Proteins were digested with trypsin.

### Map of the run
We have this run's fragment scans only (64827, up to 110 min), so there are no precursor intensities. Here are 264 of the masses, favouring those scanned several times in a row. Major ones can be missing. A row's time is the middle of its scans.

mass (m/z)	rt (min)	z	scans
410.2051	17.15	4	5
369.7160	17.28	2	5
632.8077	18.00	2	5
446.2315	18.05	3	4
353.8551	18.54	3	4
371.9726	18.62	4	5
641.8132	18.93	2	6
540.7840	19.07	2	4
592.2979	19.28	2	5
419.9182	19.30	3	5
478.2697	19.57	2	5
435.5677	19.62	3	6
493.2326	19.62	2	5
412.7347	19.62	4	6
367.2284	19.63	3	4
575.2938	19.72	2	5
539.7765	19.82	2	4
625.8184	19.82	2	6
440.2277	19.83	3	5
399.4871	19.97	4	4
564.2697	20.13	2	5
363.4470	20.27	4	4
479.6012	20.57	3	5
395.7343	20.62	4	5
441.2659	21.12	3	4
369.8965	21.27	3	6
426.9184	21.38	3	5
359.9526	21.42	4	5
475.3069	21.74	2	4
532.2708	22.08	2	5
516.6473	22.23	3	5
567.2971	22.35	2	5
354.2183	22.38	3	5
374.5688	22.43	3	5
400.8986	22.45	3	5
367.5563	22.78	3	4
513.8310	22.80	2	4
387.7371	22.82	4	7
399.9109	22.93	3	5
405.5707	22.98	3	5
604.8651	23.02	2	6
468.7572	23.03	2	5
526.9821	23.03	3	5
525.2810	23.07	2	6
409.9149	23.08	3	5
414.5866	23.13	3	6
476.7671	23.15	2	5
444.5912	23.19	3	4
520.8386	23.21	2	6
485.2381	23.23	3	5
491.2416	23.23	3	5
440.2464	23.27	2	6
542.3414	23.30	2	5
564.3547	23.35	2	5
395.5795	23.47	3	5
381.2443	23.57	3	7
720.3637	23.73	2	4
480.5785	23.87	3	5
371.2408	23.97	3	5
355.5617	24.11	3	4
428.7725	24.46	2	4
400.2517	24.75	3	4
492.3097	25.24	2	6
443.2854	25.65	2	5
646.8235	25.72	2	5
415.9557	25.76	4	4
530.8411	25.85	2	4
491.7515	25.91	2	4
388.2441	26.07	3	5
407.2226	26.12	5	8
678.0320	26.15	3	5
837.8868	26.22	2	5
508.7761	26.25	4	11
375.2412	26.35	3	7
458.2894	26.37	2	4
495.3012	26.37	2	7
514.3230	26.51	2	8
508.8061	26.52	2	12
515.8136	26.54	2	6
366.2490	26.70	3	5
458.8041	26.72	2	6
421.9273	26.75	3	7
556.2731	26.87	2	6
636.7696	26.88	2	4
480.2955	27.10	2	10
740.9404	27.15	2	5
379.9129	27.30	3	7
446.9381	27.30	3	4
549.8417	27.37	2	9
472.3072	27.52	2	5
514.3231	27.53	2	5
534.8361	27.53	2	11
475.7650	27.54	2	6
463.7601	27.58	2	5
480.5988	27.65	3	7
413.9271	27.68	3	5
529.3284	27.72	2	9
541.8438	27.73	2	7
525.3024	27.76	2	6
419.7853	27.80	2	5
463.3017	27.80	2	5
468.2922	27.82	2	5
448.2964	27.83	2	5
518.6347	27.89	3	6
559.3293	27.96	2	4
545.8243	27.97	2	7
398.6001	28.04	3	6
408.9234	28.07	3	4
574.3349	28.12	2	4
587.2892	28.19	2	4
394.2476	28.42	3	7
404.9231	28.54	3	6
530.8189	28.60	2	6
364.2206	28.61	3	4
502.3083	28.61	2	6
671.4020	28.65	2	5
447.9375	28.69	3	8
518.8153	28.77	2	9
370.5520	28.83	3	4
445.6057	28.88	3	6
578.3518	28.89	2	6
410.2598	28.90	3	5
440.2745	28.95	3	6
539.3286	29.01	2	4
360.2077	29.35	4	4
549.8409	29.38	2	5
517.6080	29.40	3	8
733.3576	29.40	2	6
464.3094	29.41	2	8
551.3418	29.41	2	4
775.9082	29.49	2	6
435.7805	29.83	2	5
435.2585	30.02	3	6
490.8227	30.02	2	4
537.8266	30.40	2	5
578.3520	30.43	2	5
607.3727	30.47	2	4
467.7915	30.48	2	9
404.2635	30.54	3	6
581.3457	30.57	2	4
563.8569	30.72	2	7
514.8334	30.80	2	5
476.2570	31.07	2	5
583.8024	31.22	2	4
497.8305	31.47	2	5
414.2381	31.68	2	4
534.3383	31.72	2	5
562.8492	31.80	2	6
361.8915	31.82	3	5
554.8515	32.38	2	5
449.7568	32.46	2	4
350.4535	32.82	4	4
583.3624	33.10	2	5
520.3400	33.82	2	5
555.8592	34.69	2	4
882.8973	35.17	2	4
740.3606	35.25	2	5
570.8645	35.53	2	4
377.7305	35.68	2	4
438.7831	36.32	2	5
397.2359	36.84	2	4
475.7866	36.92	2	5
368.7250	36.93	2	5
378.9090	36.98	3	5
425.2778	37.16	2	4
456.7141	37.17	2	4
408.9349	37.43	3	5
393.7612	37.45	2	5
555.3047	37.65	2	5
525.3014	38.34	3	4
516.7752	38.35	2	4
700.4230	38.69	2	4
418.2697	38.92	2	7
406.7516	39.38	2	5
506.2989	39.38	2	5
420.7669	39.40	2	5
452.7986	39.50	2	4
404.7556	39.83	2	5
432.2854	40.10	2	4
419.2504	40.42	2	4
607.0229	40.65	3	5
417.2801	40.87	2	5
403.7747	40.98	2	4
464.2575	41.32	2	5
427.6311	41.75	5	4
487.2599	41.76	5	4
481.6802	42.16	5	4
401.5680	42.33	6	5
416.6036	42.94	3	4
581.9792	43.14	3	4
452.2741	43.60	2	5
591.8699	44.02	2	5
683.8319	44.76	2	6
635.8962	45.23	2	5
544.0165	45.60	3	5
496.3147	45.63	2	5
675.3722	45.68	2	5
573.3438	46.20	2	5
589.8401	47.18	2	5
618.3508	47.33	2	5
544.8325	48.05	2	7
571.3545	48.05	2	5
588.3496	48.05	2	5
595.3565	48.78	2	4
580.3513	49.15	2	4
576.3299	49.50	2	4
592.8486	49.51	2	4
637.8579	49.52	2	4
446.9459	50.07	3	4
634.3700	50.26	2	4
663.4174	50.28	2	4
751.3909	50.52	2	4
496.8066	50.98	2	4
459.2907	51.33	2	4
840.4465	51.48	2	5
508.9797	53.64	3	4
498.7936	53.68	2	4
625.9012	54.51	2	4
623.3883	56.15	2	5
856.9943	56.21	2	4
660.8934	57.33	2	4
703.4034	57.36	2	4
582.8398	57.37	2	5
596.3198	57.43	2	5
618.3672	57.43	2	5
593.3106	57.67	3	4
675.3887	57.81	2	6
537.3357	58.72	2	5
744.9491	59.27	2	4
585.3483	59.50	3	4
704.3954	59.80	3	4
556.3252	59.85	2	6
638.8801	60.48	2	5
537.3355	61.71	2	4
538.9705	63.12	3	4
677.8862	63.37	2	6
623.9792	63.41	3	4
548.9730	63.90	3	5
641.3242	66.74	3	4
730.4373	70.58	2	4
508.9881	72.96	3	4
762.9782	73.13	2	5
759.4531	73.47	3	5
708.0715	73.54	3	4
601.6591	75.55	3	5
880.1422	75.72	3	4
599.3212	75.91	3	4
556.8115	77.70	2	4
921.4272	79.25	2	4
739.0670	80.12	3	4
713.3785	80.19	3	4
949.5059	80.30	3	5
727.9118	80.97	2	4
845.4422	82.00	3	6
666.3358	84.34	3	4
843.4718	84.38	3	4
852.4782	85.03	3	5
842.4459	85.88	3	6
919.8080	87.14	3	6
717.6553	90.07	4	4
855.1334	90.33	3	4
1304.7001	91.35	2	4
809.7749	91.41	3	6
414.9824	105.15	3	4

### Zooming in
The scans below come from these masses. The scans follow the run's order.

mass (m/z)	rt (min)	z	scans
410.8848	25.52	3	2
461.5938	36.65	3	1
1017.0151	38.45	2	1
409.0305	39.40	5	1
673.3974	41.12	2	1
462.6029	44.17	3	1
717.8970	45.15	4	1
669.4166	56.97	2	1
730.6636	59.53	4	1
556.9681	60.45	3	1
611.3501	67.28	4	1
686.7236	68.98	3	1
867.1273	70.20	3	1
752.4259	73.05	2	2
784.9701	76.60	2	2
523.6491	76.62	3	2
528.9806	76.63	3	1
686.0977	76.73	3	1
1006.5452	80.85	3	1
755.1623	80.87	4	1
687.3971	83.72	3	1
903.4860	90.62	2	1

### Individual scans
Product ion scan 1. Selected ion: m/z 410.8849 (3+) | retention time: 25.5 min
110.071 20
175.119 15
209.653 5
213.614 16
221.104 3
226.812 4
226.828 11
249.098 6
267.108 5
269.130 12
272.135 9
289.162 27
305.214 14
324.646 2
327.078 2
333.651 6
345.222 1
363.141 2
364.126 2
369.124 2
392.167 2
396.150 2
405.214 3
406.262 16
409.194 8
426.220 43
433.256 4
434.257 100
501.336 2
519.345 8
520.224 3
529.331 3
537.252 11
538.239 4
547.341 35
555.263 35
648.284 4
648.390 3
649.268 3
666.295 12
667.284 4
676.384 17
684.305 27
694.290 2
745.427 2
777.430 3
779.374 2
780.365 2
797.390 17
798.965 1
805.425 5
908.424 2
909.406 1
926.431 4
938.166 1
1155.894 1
Ion assignments: 110.071 -> Imm-H | 175.119 -> y1 | 213.614 -> y3 2+ | 249.098 -> int EH-H2O | 267.108 -> int EH | 269.130 -> y4-H2O 2+ | 272.135 -> y2-NH3 | 289.162 -> y2 | 305.214 -> tag ion | 333.651 -> y5-H2O 2+ | 396.150 -> int EEH | 406.262 -> a1 | 409.194 -> y3-NH3 | 426.220 -> y3 | 434.257 -> b1 | 519.345 -> a2 | 529.331 -> b2-H2O | 537.252 -> y4-H2O | 538.239 -> y4-NH3 | 547.341 -> b2 | 555.263 -> y4 | 648.390 -> a3 | 666.295 -> y5-H2O | 667.284 -> y5-NH3 | 676.384 -> b3 | 684.305 -> y5 | 777.430 -> a4 | 779.374 -> y6-H2O | 780.365 -> y6-NH3 | 797.390 -> y6 | 805.425 -> b4
Suggested sequence: [+304.2071]-ELEEHNR, probability 0.99

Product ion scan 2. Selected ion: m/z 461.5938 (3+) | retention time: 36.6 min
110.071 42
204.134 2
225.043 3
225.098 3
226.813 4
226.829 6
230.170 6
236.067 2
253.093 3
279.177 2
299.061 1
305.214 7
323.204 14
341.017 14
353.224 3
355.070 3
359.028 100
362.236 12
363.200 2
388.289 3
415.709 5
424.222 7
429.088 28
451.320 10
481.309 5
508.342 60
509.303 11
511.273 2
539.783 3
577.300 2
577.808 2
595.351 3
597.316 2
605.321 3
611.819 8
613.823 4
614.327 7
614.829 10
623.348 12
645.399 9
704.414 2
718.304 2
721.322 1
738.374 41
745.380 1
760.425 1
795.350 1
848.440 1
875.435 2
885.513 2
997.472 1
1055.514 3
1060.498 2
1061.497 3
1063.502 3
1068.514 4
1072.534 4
Ion assignments: 110.071 -> Imm-H | 225.098 -> int DH-CO | 253.093 -> int DH | 305.214 -> tag ion | 323.204 -> y3 2+ | 362.236 -> b1 | 451.320 -> y1 | 481.309 -> a2 | 508.342 -> y2 | 509.303 -> b2 | 511.273 -> y6 2+ | 595.351 -> a3 | 623.348 -> b3 | 645.399 -> y3 | 738.374 -> b4 | 760.425 -> y4 | 875.435 -> b5
Suggested sequence: [+304.2071]-GFNDHGK[+304.2071], probability 0.99

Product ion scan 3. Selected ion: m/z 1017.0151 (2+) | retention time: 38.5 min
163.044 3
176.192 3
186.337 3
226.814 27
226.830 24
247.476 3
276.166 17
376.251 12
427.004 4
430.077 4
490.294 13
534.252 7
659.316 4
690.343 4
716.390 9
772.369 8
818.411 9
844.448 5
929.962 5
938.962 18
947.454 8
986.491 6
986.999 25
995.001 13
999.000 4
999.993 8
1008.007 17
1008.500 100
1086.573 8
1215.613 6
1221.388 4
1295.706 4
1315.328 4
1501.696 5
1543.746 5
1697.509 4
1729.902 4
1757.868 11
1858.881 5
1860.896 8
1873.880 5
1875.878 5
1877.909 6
Ion assignments: 276.166 -> y2 | 376.251 -> b1 | 490.294 -> b2 | 534.252 -> y4 | 659.316 -> y10 2+ | 716.390 -> b4 | 772.369 -> y12 2+ | 818.411 -> y6 | 844.448 -> b5 | 929.962 -> b13 2+ | 947.454 -> y7 | 1008.007 -> parent-H2O 2+ | 1008.500 -> parent-NH3 2+ | 1086.573 -> b7 | 1215.613 -> b8 | 1543.746 -> y12 | 1757.868 -> b12
Suggested sequence: [+304.2071]-ANPEQLEEQREETR, probability 0.99

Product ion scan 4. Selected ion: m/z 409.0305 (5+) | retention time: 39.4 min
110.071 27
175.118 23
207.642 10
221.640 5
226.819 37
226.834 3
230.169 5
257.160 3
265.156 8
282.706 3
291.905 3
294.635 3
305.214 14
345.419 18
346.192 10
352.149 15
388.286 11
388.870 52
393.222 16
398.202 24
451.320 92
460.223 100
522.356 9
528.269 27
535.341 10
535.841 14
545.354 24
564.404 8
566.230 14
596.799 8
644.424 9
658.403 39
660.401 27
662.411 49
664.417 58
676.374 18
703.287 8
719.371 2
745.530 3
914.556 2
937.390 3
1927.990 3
Ion assignments: 110.071 -> Imm-H | 221.640 -> b1 2+ | 265.156 -> b2 2+ | 282.706 -> y2 2+ | 305.214 -> tag ion | 398.202 -> b8 3+ | 451.320 -> y1 | 460.223 -> b10 3+ | 528.269 -> b7 2+ | 564.404 -> y2 | 596.799 -> b8 2+ | 676.374 -> b3
Suggested sequence: [+304.2071]-HSFHAGNHADVLK[+304.2071], probability 0.99

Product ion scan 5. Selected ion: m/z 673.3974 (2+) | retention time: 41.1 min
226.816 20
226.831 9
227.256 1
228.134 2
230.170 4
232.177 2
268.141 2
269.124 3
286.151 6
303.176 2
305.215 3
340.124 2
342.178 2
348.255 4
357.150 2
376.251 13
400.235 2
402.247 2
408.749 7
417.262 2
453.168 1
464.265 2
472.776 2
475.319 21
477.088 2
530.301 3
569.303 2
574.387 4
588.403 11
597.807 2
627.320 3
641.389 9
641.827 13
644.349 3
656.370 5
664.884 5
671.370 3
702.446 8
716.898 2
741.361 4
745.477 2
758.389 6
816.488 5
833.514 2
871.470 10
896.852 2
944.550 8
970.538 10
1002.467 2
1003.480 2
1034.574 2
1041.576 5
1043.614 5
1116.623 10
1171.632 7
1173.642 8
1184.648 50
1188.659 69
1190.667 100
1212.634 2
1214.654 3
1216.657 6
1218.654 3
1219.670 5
Ion assignments: 286.151 -> y2-NH3 | 303.176 -> y2 | 305.215 -> tag ion | 342.178 -> int LNN | 348.255 -> a1 | 357.150 -> int NNQ | 376.251 -> b1 | 402.247 -> y3 | 475.319 -> b2 | 530.301 -> y4 | 588.403 -> b3 | 627.320 -> y5-NH3 | 644.349 -> y5 | 664.884 -> parent-NH3 2+ | 702.446 -> b4 | 741.361 -> y6-NH3 | 758.389 -> y6 | 816.488 -> b5 | 871.470 -> y7 | 944.550 -> b6 | 970.538 -> y8 | 1043.614 -> b7
Suggested sequence: [+304.2071]-AVLNNQVQR, probability 0.99

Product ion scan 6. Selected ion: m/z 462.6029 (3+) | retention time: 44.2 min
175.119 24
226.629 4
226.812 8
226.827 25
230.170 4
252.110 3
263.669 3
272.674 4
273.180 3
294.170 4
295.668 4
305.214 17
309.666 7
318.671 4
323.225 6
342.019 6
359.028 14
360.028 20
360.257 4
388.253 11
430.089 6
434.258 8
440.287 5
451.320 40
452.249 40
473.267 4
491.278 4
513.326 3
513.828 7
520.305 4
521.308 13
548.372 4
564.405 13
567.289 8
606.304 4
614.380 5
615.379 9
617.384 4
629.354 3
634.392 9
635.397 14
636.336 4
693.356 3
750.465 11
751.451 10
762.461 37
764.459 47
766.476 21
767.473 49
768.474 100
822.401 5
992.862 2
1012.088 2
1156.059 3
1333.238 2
Ion assignments: 305.214 -> tag ion | 451.320 -> y1 | 452.249 -> b1 | 521.308 -> a2 | 564.405 -> y2 | 629.354 -> b4-CH4SO | 636.336 -> b3 | 693.356 -> b4 | 750.465 -> y4 | 822.401 -> b5
Suggested sequence: [+304.2071]-M[+15.9949]PSGELK[+304.2071], probability 0.99

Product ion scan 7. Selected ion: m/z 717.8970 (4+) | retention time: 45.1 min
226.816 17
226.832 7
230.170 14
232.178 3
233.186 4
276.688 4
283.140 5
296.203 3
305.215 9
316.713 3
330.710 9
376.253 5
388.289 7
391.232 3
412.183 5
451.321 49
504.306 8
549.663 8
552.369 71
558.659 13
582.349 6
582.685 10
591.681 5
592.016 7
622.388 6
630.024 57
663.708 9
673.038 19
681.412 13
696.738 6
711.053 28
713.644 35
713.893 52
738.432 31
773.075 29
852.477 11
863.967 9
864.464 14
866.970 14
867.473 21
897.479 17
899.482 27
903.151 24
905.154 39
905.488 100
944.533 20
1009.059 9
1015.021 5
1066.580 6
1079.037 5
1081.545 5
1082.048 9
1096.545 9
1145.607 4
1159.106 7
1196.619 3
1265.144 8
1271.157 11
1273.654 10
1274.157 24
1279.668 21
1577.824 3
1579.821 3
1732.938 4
Ion assignments: 276.688 -> y2 2+ | 305.215 -> tag ion | 330.710 -> b3 2+ | 376.253 -> b1 | 451.321 -> y1 | 504.306 -> b2 | 552.369 -> y2 | 558.659 -> b9 3+ | 591.681 -> b10 3+ | 592.016 -> b10 3+ isotope | 622.388 -> b6-NH3 2+ | 630.024 -> b11 3+ | 673.038 -> b12 3+ | 681.412 -> y3 | 711.053 -> b13 3+ | 713.644 -> parent-NH3 4+ | 713.893 -> parent-NH3 4+ isotope | 738.432 -> y4 | 773.075 -> b15 3+ | 852.477 -> y5 | 944.533 -> b11 2+ | 1009.059 -> b12 2+ | 1096.545 -> y7 | 1159.106 -> b15 2+
Suggested sequence: [+304.2071]-AQRPAK[+304.2071]YSYVDENGETK[+304.2071], probability 0.99

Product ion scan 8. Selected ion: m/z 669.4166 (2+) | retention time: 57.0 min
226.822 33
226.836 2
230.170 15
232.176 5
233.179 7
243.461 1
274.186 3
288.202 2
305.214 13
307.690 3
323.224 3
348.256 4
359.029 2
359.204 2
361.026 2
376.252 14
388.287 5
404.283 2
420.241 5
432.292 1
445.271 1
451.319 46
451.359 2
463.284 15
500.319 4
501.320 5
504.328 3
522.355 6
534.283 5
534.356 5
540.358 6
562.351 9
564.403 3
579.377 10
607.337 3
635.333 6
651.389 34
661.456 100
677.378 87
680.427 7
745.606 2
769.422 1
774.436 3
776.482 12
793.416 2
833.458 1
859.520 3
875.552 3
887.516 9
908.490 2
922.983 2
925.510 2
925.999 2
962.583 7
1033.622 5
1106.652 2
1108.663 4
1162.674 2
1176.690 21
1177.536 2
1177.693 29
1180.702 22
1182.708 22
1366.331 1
Ion assignments: 305.214 -> tag ion | 348.256 -> a1 | 376.252 -> b1 | 445.271 -> b2-H2O | 451.319 -> y1 | 463.284 -> b2 | 534.356 -> a3 | 562.351 -> b3 | 564.403 -> y2 | 661.456 -> y3 | 677.378 -> b4 | 774.436 -> b5 | 776.482 -> y4 | 859.520 -> a6 | 875.552 -> y5 | 887.516 -> b6 | 962.583 -> y6
Suggested sequence: [+304.2071]-ASVDPLK[+304.2071], probability 0.99

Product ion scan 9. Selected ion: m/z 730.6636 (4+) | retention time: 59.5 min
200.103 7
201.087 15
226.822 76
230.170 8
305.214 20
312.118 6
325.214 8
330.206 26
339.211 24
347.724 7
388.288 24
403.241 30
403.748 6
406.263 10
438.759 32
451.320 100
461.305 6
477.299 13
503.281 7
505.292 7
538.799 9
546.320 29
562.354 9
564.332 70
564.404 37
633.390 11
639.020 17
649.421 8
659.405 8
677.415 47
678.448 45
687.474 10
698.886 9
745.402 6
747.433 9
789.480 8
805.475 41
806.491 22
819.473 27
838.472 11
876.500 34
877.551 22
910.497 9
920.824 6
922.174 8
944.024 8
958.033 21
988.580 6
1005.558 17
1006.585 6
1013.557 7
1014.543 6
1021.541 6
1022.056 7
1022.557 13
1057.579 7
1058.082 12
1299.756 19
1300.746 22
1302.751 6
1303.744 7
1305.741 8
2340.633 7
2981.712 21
Ion assignments: 200.103 -> int QA | 201.087 -> int AE | 305.214 -> tag ion | 406.263 -> b1 | 451.320 -> y1 | 477.299 -> b2 | 546.320 -> b3-H2O | 562.354 -> int EK[+304.2071] | 564.332 -> b3 | 564.404 -> y2 | 633.390 -> int AEK[+304.2071] | 649.421 -> a4 | 659.405 -> b4-H2O | 677.415 -> b4 | 678.448 -> y3 | 747.433 -> int AEK[+304.2071]N | 789.480 -> y4-NH3 | 805.475 -> b5 | 819.473 -> b10 2+ | 838.472 -> int K[+304.2071]NYQ | 877.551 -> y5 | 958.033 -> b12 2+ | 988.580 -> y6-NH3 | 1005.558 -> b7 | 1022.056 -> b13 2+ | 1022.557 -> b13 2+ isotope | 1057.579 -> b14 2+ | 1058.082 -> y13 2+
Suggested sequence: [+304.2071]-TASLQAEAEK[+304.2071]NYQAQNLK[+304.2071], probability 0.99

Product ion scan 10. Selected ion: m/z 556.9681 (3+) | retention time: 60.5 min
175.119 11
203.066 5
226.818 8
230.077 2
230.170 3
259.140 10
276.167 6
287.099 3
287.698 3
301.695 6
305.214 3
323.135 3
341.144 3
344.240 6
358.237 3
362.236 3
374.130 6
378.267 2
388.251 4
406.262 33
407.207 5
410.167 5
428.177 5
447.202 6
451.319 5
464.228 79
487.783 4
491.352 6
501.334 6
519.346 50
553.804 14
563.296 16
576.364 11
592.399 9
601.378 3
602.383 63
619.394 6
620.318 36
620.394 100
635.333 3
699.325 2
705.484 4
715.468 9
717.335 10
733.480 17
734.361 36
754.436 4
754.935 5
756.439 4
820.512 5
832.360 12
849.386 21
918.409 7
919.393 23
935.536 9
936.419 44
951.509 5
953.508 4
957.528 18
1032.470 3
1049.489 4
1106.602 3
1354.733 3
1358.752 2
Ion assignments: 175.119 -> y1 | 203.066 -> int SD | 230.077 -> int DN | 259.140 -> y2-NH3 | 276.167 -> y2 | 287.099 -> int DNG | 305.214 -> tag ion | 374.130 -> int SDNG | 378.267 -> a1 | 406.262 -> b1 | 407.207 -> y3 | 447.202 -> y4-NH3 | 464.228 -> y4 | 491.352 -> a2 | 501.334 -> b2-H2O | 519.346 -> b2 | 563.296 -> y5 | 592.399 -> a3 | 602.383 -> b3-H2O | 620.318 -> y6 | 620.394 -> b3 | 705.484 -> a4 | 715.468 -> b4-H2O | 717.335 -> y7-NH3 | 733.480 -> b4 | 734.361 -> y7 | 820.512 -> b5 | 832.360 -> y8-NH3 | 849.386 -> y8 | 918.409 -> y9-H2O | 919.393 -> y9-NH3 | 935.536 -> b6 | 936.419 -> y9 | 1032.470 -> y10-NH3 | 1106.602 -> b8
Suggested sequence: [+304.2071]-TLTISDNGVGMTR, probability 0.99

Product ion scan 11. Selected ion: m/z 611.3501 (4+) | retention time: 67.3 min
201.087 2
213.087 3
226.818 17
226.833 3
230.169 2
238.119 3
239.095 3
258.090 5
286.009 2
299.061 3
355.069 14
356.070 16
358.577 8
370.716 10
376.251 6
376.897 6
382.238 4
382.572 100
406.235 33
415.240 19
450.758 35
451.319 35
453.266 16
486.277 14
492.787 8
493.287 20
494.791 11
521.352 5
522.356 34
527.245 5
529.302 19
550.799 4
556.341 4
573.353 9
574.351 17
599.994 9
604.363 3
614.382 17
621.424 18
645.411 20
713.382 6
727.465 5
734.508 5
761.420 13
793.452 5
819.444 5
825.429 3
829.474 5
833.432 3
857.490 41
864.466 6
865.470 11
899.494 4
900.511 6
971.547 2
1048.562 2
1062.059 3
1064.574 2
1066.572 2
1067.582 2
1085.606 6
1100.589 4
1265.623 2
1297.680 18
Ion assignments: 382.572 -> b4 3+ | 453.266 -> b6 3+ | 529.302 -> b8 3+ | 573.353 -> b4 2+ | 599.994 -> b10 3+ | 645.411 -> y5 | 793.452 -> b8 2+ | 857.490 -> y7 | 899.494 -> b10 2+ | 1067.582 -> y9-H2O | 1085.606 -> y9 | 1297.680 -> y11
Suggested sequence: [+304.2071]-HRK[+304.2071]DPDLDPDLLMLR, probability 0.80

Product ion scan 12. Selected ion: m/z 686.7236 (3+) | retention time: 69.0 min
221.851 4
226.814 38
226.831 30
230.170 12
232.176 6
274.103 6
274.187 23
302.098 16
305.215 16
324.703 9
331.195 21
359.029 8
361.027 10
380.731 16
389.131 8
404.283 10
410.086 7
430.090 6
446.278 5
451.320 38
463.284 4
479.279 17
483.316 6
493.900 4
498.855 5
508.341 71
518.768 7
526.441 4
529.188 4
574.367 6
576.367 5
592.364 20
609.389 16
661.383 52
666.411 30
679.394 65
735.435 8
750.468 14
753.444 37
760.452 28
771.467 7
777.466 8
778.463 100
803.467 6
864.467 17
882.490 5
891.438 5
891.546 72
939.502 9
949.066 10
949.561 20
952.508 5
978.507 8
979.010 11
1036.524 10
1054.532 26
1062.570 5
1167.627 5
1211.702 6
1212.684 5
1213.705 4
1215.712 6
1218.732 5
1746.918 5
Ion assignments: 274.103 -> int GES | 302.098 -> int N[+0.9840]GE | 305.215 -> tag ion | 324.703 -> y4-H2O 2+ | 389.131 -> int N[+0.9840]GES | 451.320 -> y1 | 479.279 -> b2 | 508.341 -> y2 | 518.768 -> y8-H2O 2+ | 592.364 -> b3 | 609.389 -> y3 | 661.383 -> b4-H2O | 666.411 -> y4 | 679.394 -> b4 | 735.435 -> y5-H2O | 750.468 -> a5 | 753.444 -> y5 | 760.452 -> b5-H2O | 778.463 -> b5 | 864.467 -> y6-H2O | 882.490 -> y6 | 891.546 -> b6 | 939.502 -> y7 | 1036.524 -> y8-H2O | 1054.532 -> y8 | 1167.627 -> y9
Suggested sequence: [+304.2071]-SSISVLIN[+0.9840]GESGTGK[+304.2071], probability 0.90

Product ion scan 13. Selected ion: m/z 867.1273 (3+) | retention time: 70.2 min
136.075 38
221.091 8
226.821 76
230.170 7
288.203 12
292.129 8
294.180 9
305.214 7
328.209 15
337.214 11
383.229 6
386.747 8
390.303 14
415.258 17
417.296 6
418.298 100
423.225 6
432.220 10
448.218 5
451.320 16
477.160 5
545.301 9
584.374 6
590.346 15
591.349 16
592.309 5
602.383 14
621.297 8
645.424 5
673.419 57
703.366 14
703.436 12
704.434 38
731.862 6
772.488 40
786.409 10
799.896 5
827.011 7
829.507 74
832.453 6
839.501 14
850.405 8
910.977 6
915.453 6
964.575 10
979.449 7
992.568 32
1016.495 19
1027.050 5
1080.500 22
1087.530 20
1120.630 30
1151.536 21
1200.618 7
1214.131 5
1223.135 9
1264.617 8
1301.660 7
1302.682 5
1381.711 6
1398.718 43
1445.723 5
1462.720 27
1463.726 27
Ion assignments: 136.075 -> Imm-Y | 221.091 -> int GY | 292.129 -> int YQ | 305.214 -> tag ion | 390.303 -> a1 | 418.298 -> b1 | 432.220 -> y3 | 448.218 -> int VGYQ | 545.301 -> y4 | 584.374 -> b3-H2O | 602.383 -> b3 | 645.424 -> a4 | 673.419 -> b4 | 703.366 -> y6 | 772.488 -> b5 | 786.409 -> y7-CH4SO | 829.507 -> b6 | 850.405 -> y7 | 915.453 -> y8-CH4SO | 964.575 -> a7 | 979.449 -> y8 | 992.568 -> b7 | 1016.495 -> y9-CH4SO | 1080.500 -> y9 | 1120.630 -> b8
Suggested sequence: [+304.2071]-IPSAVGYQPTLSTEM[+15.9949]GTLQER as its M+1 isotope, probability 0.90

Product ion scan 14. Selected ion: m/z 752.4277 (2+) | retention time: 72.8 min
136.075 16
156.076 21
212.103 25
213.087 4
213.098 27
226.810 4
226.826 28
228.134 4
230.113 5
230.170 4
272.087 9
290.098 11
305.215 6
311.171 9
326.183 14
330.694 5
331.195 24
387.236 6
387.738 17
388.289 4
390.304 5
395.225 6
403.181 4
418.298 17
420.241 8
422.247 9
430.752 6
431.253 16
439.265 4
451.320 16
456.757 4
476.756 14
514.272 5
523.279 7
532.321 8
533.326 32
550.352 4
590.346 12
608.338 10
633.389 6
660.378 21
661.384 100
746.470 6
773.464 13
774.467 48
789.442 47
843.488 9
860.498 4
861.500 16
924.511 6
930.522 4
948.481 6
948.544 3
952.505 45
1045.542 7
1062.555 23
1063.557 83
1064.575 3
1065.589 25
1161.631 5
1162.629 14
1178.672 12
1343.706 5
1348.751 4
Ion assignments: 136.075 -> Imm-Y | 156.076 -> y1 | 213.098 -> y2 | 305.215 -> tag ion | 326.183 -> y3 | 420.241 -> b1 | 439.265 -> y4 | 533.326 -> b2 | 590.346 -> b3 | 633.389 -> a4 | 661.384 -> b4 | 789.442 -> b5 | 924.511 -> a6 | 952.505 -> b6 | 1065.589 -> b7 | 1178.672 -> b8
Suggested sequence: [+304.2071]-DIGAQYIIIGH, probability 0.99

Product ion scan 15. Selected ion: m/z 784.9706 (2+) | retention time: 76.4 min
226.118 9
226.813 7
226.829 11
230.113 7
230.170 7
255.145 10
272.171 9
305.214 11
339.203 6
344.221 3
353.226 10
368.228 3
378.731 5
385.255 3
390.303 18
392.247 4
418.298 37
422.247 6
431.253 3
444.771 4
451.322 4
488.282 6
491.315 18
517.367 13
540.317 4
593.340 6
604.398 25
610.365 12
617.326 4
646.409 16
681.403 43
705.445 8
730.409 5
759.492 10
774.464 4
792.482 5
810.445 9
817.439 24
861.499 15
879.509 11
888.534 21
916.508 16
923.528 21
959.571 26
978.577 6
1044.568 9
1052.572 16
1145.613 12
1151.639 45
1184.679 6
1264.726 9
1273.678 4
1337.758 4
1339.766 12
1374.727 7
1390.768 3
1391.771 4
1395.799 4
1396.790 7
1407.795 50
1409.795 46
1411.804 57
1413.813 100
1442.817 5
Ion assignments: 255.145 -> y2-NH3 | 272.171 -> y2 | 305.214 -> tag ion | 339.203 -> int PQL | 368.228 -> y3-NH3 | 385.255 -> y3 | 390.303 -> a1 | 418.298 -> b1 | 517.367 -> b2 | 593.340 -> y5-NH3 | 610.365 -> y5 | 646.409 -> b3 | 681.403 -> y6 | 759.492 -> b4 | 810.445 -> y7 | 888.534 -> b5 | 923.528 -> y8 | 959.571 -> b6 | 1052.572 -> y9 | 1151.639 -> y10 | 1184.679 -> b8
Suggested sequence: [+304.2071]-IVELEAPQLPR, probability 0.99
Probably mixed in: [+304.2071]-SVITSSVTQTQVSLELAER (3+), giving 488.282 -> y4 | 491.315 -> b2 | 604.398 -> b3 | 617.326 -> y5 | 705.445 -> b4 | 730.409 -> y6 | 792.482 -> b5 | 817.439 -> y7 | 879.509 -> b6 | 916.508 -> y8 | 978.577 -> b7 | 1044.568 -> y9 | 1145.613 -> y10 | 1273.678 -> y11 | 1374.727 -> y12

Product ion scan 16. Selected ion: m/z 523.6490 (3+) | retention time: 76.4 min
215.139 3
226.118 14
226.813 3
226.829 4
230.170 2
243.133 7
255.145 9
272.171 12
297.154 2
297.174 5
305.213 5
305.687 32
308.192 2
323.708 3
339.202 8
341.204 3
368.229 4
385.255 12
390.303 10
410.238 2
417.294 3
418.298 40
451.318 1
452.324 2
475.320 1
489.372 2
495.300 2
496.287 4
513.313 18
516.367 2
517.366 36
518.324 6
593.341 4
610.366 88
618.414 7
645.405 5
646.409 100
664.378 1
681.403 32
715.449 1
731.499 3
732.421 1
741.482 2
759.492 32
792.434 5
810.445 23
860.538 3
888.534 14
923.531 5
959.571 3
The same neutral mass as scan 15, at another charge and at about the same time. The peaks in common include that scan's b5, b6, y2, y3, y5, y6, y7 and y8.
Ion assignments: 215.139 -> int EL-CO | 226.118 -> int PQ | 243.133 -> int EL | 255.145 -> y2-NH3 | 272.171 -> y2 | 297.154 -> int APQ | 297.174 -> y5-NH3 2+ | 305.213 -> tag ion | 305.687 -> y5 2+ | 339.202 -> int PQL | 341.204 -> y6 2+ | 368.229 -> y3-NH3 | 385.255 -> y3 | 390.303 -> a1 | 410.238 -> int APQL | 418.298 -> b1 | 489.372 -> a2 | 495.300 -> y4-H2O | 496.287 -> y4-NH3 | 513.313 -> y4 | 517.366 -> b2 | 593.341 -> y5-NH3 | 610.366 -> y5 | 618.414 -> a3 | 646.409 -> b3 | 664.378 -> y6-NH3 | 681.403 -> y6 | 731.499 -> a4 | 741.482 -> b4-H2O | 759.492 -> b4 | 792.434 -> y7-H2O | 810.445 -> y7 | 860.538 -> a5 | 888.534 -> b5 | 923.531 -> y8 | 959.571 -> b6
Suggested sequence: [+304.2071]-IVELEAPQLPR, probability 0.99

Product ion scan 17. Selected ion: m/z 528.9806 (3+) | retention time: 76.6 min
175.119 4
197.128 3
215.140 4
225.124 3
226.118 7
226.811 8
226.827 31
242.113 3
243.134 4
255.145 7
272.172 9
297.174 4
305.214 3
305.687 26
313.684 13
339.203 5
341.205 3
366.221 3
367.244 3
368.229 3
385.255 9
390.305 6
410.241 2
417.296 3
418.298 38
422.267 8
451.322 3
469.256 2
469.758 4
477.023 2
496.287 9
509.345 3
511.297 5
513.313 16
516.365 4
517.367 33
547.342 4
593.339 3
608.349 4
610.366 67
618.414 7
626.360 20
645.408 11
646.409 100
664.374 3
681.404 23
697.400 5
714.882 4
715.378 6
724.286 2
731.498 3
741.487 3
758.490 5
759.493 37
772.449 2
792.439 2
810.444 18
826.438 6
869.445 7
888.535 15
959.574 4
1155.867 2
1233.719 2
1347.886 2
Compared with scan 15, this peptide measures about 15.99 Da heavier. Recurring here: that scan's b1, b2, b3, b4, b5, b6, y2 and y3. Shifted by that mass: that scan's y5 to 626.360, y6 to 697.400, y7 to 826.438.
Ion assignments: 175.119 -> y1 | 215.140 -> int EL-CO | 225.124 -> int EL-H2O | 242.113 -> int P[+15.9949]Q | 243.134 -> int EL | 255.145 -> y2-NH3 | 272.172 -> y2 | 305.214 -> tag ion | 313.684 -> y5 2+ | 339.203 -> int QLP | 367.244 -> y3-H2O | 368.229 -> y3-NH3 | 385.255 -> y3 | 390.305 -> a1 | 418.298 -> b1 | 496.287 -> y4-NH3 | 513.313 -> y4 | 517.367 -> b2 | 618.414 -> a3 | 626.360 -> y5 | 646.409 -> b3 | 697.400 -> y6 | 731.498 -> a4 | 741.487 -> b4-H2O | 759.493 -> b4 | 826.438 -> y7 | 888.535 -> b5 | 959.574 -> b6
Suggested sequence: [+304.2071]-IVELEAP[+15.9949]QLPR, probability 0.85

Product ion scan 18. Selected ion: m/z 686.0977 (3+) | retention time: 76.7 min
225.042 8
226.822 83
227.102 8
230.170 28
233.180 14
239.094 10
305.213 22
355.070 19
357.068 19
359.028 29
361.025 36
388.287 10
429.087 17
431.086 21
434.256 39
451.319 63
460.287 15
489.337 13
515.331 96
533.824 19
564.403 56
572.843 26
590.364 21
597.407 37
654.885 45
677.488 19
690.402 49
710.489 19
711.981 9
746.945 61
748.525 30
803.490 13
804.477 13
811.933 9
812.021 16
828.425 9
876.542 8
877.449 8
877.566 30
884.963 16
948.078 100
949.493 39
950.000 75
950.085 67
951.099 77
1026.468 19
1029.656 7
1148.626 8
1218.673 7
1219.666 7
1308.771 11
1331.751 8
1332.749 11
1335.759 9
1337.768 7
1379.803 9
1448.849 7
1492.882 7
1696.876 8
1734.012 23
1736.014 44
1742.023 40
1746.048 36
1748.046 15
Ion assignments: 305.213 -> tag ion | 434.256 -> b1 | 451.319 -> y1 | 533.824 -> b4 2+ | 564.403 -> y2 | 590.364 -> b5 2+ | 654.885 -> b6 2+ | 677.488 -> y3 | 690.402 -> b7 2+ | 711.981 -> y7 2+ | 746.945 -> b8 2+ | 748.525 -> y4 | 803.490 -> b9 2+ | 804.477 -> int EK[+304.2071]IE | 812.021 -> y9 2+ | 877.566 -> y5 | 1308.771 -> b6 | 1379.803 -> b7 | 1492.882 -> b8
Suggested sequence: [+304.2071]-EAEK[+304.2071]IEAILK[+304.2071], probability 0.99

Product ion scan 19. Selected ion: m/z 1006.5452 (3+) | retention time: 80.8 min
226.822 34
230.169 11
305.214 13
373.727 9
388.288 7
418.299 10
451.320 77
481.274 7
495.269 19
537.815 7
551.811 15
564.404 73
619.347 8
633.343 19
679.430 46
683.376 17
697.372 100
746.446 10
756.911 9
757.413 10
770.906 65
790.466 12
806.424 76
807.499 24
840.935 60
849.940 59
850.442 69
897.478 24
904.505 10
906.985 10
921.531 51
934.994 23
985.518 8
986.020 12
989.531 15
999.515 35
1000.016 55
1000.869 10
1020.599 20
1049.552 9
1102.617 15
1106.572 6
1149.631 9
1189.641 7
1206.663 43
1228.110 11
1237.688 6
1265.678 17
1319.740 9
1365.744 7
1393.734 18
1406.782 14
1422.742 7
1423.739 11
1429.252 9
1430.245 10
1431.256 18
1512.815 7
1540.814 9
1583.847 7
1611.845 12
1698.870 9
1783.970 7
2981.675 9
Ion assignments: 305.214 -> tag ion | 373.727 -> b4 2+ | 418.299 -> b1 | 451.320 -> y1 | 495.269 -> b6 2+ | 551.811 -> b7 2+ | 564.404 -> y2 | 633.343 -> b8 2+ | 679.430 -> y3 | 697.372 -> b9 2+ | 746.446 -> b4 | 770.906 -> b10 2+ | 790.466 -> y4-NH3 | 806.424 -> b11 2+ | 840.935 -> b12-H2O 2+ | 849.940 -> b12 2+ | 850.442 -> b12 2+ isotope | 897.478 -> b13-H2O 2+ | 904.505 -> y5-NH3 | 921.531 -> y5 | 934.994 -> b14 2+ | 989.531 -> b6 | 999.515 -> b15 2+ | 1000.016 -> b15 2+ isotope | 1000.869 -> parent-NH3 3+ | 1020.599 -> y6 | 1102.617 -> b7 | 1189.641 -> y8-NH3 | 1206.663 -> y8 | 1237.688 -> a8 | 1265.678 -> b8 | 1319.740 -> y9 | 1365.744 -> a9 | 1393.734 -> b9 | 1406.782 -> y10 | 1512.815 -> a10 | 1540.814 -> b10 | 1583.847 -> a11 | 1611.845 -> b11 | 1698.870 -> b12
Suggested sequence: [+304.2071]-IGRDNEIYQFASIGEVNQDLK[+304.2071], probability 0.99

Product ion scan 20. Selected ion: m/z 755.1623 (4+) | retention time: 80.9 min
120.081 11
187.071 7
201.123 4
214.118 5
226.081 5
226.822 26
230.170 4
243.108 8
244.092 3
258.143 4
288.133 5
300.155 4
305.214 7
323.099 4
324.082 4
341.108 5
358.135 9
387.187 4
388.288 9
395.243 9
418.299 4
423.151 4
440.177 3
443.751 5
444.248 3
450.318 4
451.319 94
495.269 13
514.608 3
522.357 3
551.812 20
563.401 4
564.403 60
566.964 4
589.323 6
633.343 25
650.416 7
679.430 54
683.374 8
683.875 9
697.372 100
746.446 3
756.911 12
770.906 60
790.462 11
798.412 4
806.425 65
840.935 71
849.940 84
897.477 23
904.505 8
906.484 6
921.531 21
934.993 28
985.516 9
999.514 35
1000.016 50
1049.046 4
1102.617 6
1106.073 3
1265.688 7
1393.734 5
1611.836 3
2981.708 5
The same neutral mass as scan 19, in a different charge state and at about the same time. The peaks in common include that scan's b11 2+, b12 2+, b14 2+, b15 2+, y1, y2, y3 and y5.
Ion assignments: 120.081 -> Imm-F | 187.071 -> int GE | 201.123 -> int SI | 214.118 -> int VN | 226.081 -> int NE-H2O | 243.108 -> int NQ | 244.092 -> int NE | 258.143 -> int SIG | 300.155 -> int IGE | 305.214 -> tag ion | 358.135 -> int NQD | 387.187 -> int SIGE | 395.243 -> y4-H2O 2+ | 418.299 -> b1 | 451.319 -> y1 | 495.269 -> b6 2+ | 551.812 -> b7 2+ | 564.403 -> y2 | 633.343 -> b8 2+ | 679.430 -> y3 | 697.372 -> b9 2+ | 746.446 -> b4 | 770.906 -> b10 2+ | 790.462 -> y4-NH3 | 806.425 -> b11 2+ | 840.935 -> b12-H2O 2+ | 849.940 -> b12 2+ | 897.477 -> b13-H2O 2+ | 904.505 -> y5-NH3 | 906.484 -> b13 2+ | 921.531 -> y5 | 934.993 -> b14 2+ | 999.514 -> b15 2+ | 1000.016 -> b15 2+ isotope | 1049.046 -> b16 2+ | 1102.617 -> b7 | 1106.073 -> b17 2+ | 1265.688 -> b8 | 1393.734 -> b9 | 1611.836 -> b11
Suggested sequence: [+304.2071]-IGRDNEIYQFASIGEVNQDLK[+304.2071], probability 0.99

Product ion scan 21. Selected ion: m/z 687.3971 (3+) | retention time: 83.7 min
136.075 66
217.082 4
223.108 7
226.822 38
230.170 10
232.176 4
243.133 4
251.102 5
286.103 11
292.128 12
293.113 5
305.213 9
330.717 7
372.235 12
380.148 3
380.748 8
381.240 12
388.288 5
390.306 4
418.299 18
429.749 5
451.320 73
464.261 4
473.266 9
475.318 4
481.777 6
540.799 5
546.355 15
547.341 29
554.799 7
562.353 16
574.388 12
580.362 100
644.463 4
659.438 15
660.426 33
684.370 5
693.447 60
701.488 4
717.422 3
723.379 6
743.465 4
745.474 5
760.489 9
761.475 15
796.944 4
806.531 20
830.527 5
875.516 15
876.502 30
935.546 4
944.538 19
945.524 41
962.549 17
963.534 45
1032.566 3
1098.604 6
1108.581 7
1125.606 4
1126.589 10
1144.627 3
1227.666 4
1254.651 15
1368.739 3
Ion assignments: 136.075 -> Imm-Y | 217.082 -> int TD | 223.108 -> int SY-CO | 243.133 -> int Q[+0.9840]L | 251.102 -> int SY | 292.128 -> int YQ | 305.213 -> tag ion | 390.306 -> a1 | 418.299 -> b1 | 451.320 -> y1 | 547.341 -> b2 | 562.353 -> y2-H2O | 580.362 -> y2 | 660.426 -> b3 | 693.447 -> y3 | 743.465 -> b4-H2O | 761.475 -> b4 | 806.531 -> y4 | 876.502 -> b5 | 945.524 -> b6-H2O | 963.534 -> b6 | 1098.604 -> a7 | 1108.581 -> b7-H2O | 1126.589 -> b7 | 1254.651 -> b8
Suggested sequence: [+304.2071]-LQ[+0.9840]LTDSYQLLEK[+304.2071], probability 0.90; [+304.2071]-LQLTDSYQ[+0.9840]LLEK[+304.2071], probability 0.05

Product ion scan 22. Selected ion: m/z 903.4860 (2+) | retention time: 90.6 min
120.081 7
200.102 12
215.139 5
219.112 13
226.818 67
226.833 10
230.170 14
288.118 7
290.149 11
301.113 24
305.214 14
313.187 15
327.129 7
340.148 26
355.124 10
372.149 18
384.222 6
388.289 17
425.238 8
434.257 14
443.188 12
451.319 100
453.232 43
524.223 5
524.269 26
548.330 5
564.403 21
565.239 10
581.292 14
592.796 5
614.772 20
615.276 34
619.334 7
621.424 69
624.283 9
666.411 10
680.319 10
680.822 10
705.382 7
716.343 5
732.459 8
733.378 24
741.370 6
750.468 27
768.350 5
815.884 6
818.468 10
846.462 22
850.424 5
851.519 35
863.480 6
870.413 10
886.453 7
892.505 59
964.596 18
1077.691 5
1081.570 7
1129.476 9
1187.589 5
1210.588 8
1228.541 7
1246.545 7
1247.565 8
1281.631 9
Ion assignments: nothing assigned
Suggested sequence: unidentified

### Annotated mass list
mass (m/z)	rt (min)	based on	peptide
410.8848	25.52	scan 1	[+304.2071]-ELEEHNR
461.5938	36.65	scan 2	[+304.2071]-GFNDHGK[+304.2071]
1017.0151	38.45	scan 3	[+304.2071]-ANPEQLEEQREETR
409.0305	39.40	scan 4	[+304.2071]-HSFHAGNHADVLK[+304.2071]
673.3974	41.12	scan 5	[+304.2071]-AVLNNQVQR
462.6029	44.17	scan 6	[+304.2071]-M[+15.9949]PSGELK[+304.2071]
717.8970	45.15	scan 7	[+304.2071]-AQRPAK[+304.2071]YSYVDENGETK[+304.2071]
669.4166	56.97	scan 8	[+304.2071]-ASVDPLK[+304.2071]
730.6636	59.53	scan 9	[+304.2071]-TASLQAEAEK[+304.2071]NYQAQNLK[+304.2071]
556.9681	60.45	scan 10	[+304.2071]-TLTISDNGVGMTR
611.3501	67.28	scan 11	[+304.2071]-HRK[+304.2071]DPDLDPDLLMLR (uncertain)
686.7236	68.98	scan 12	[+304.2071]-SSISVLIN[+0.9840]GESGTGK[+304.2071]
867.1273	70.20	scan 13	[+304.2071]-IPSAVGYQPTLSTEM[+15.9949]GTLQER as its M+1 isotope
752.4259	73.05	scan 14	[+304.2071]-DIGAQYIIIGH
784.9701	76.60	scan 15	[+304.2071]-IVELEAPQLPR
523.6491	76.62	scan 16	[+304.2071]-IVELEAPQLPR
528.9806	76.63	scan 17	[+304.2071]-IVELEAP[+15.9949]QLPR
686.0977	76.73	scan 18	[+304.2071]-EAEK[+304.2071]IEAILK[+304.2071]
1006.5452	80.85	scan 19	[+304.2071]-IGRDNEIYQFASIGEVNQDLK[+304.2071]
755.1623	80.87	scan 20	[+304.2071]-IGRDNEIYQFASIGEVNQDLK[+304.2071]
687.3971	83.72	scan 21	[+304.2071]-LQ[+0.9840]LTDSYQLLEK[+304.2071] (site uncertain)
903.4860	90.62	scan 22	no label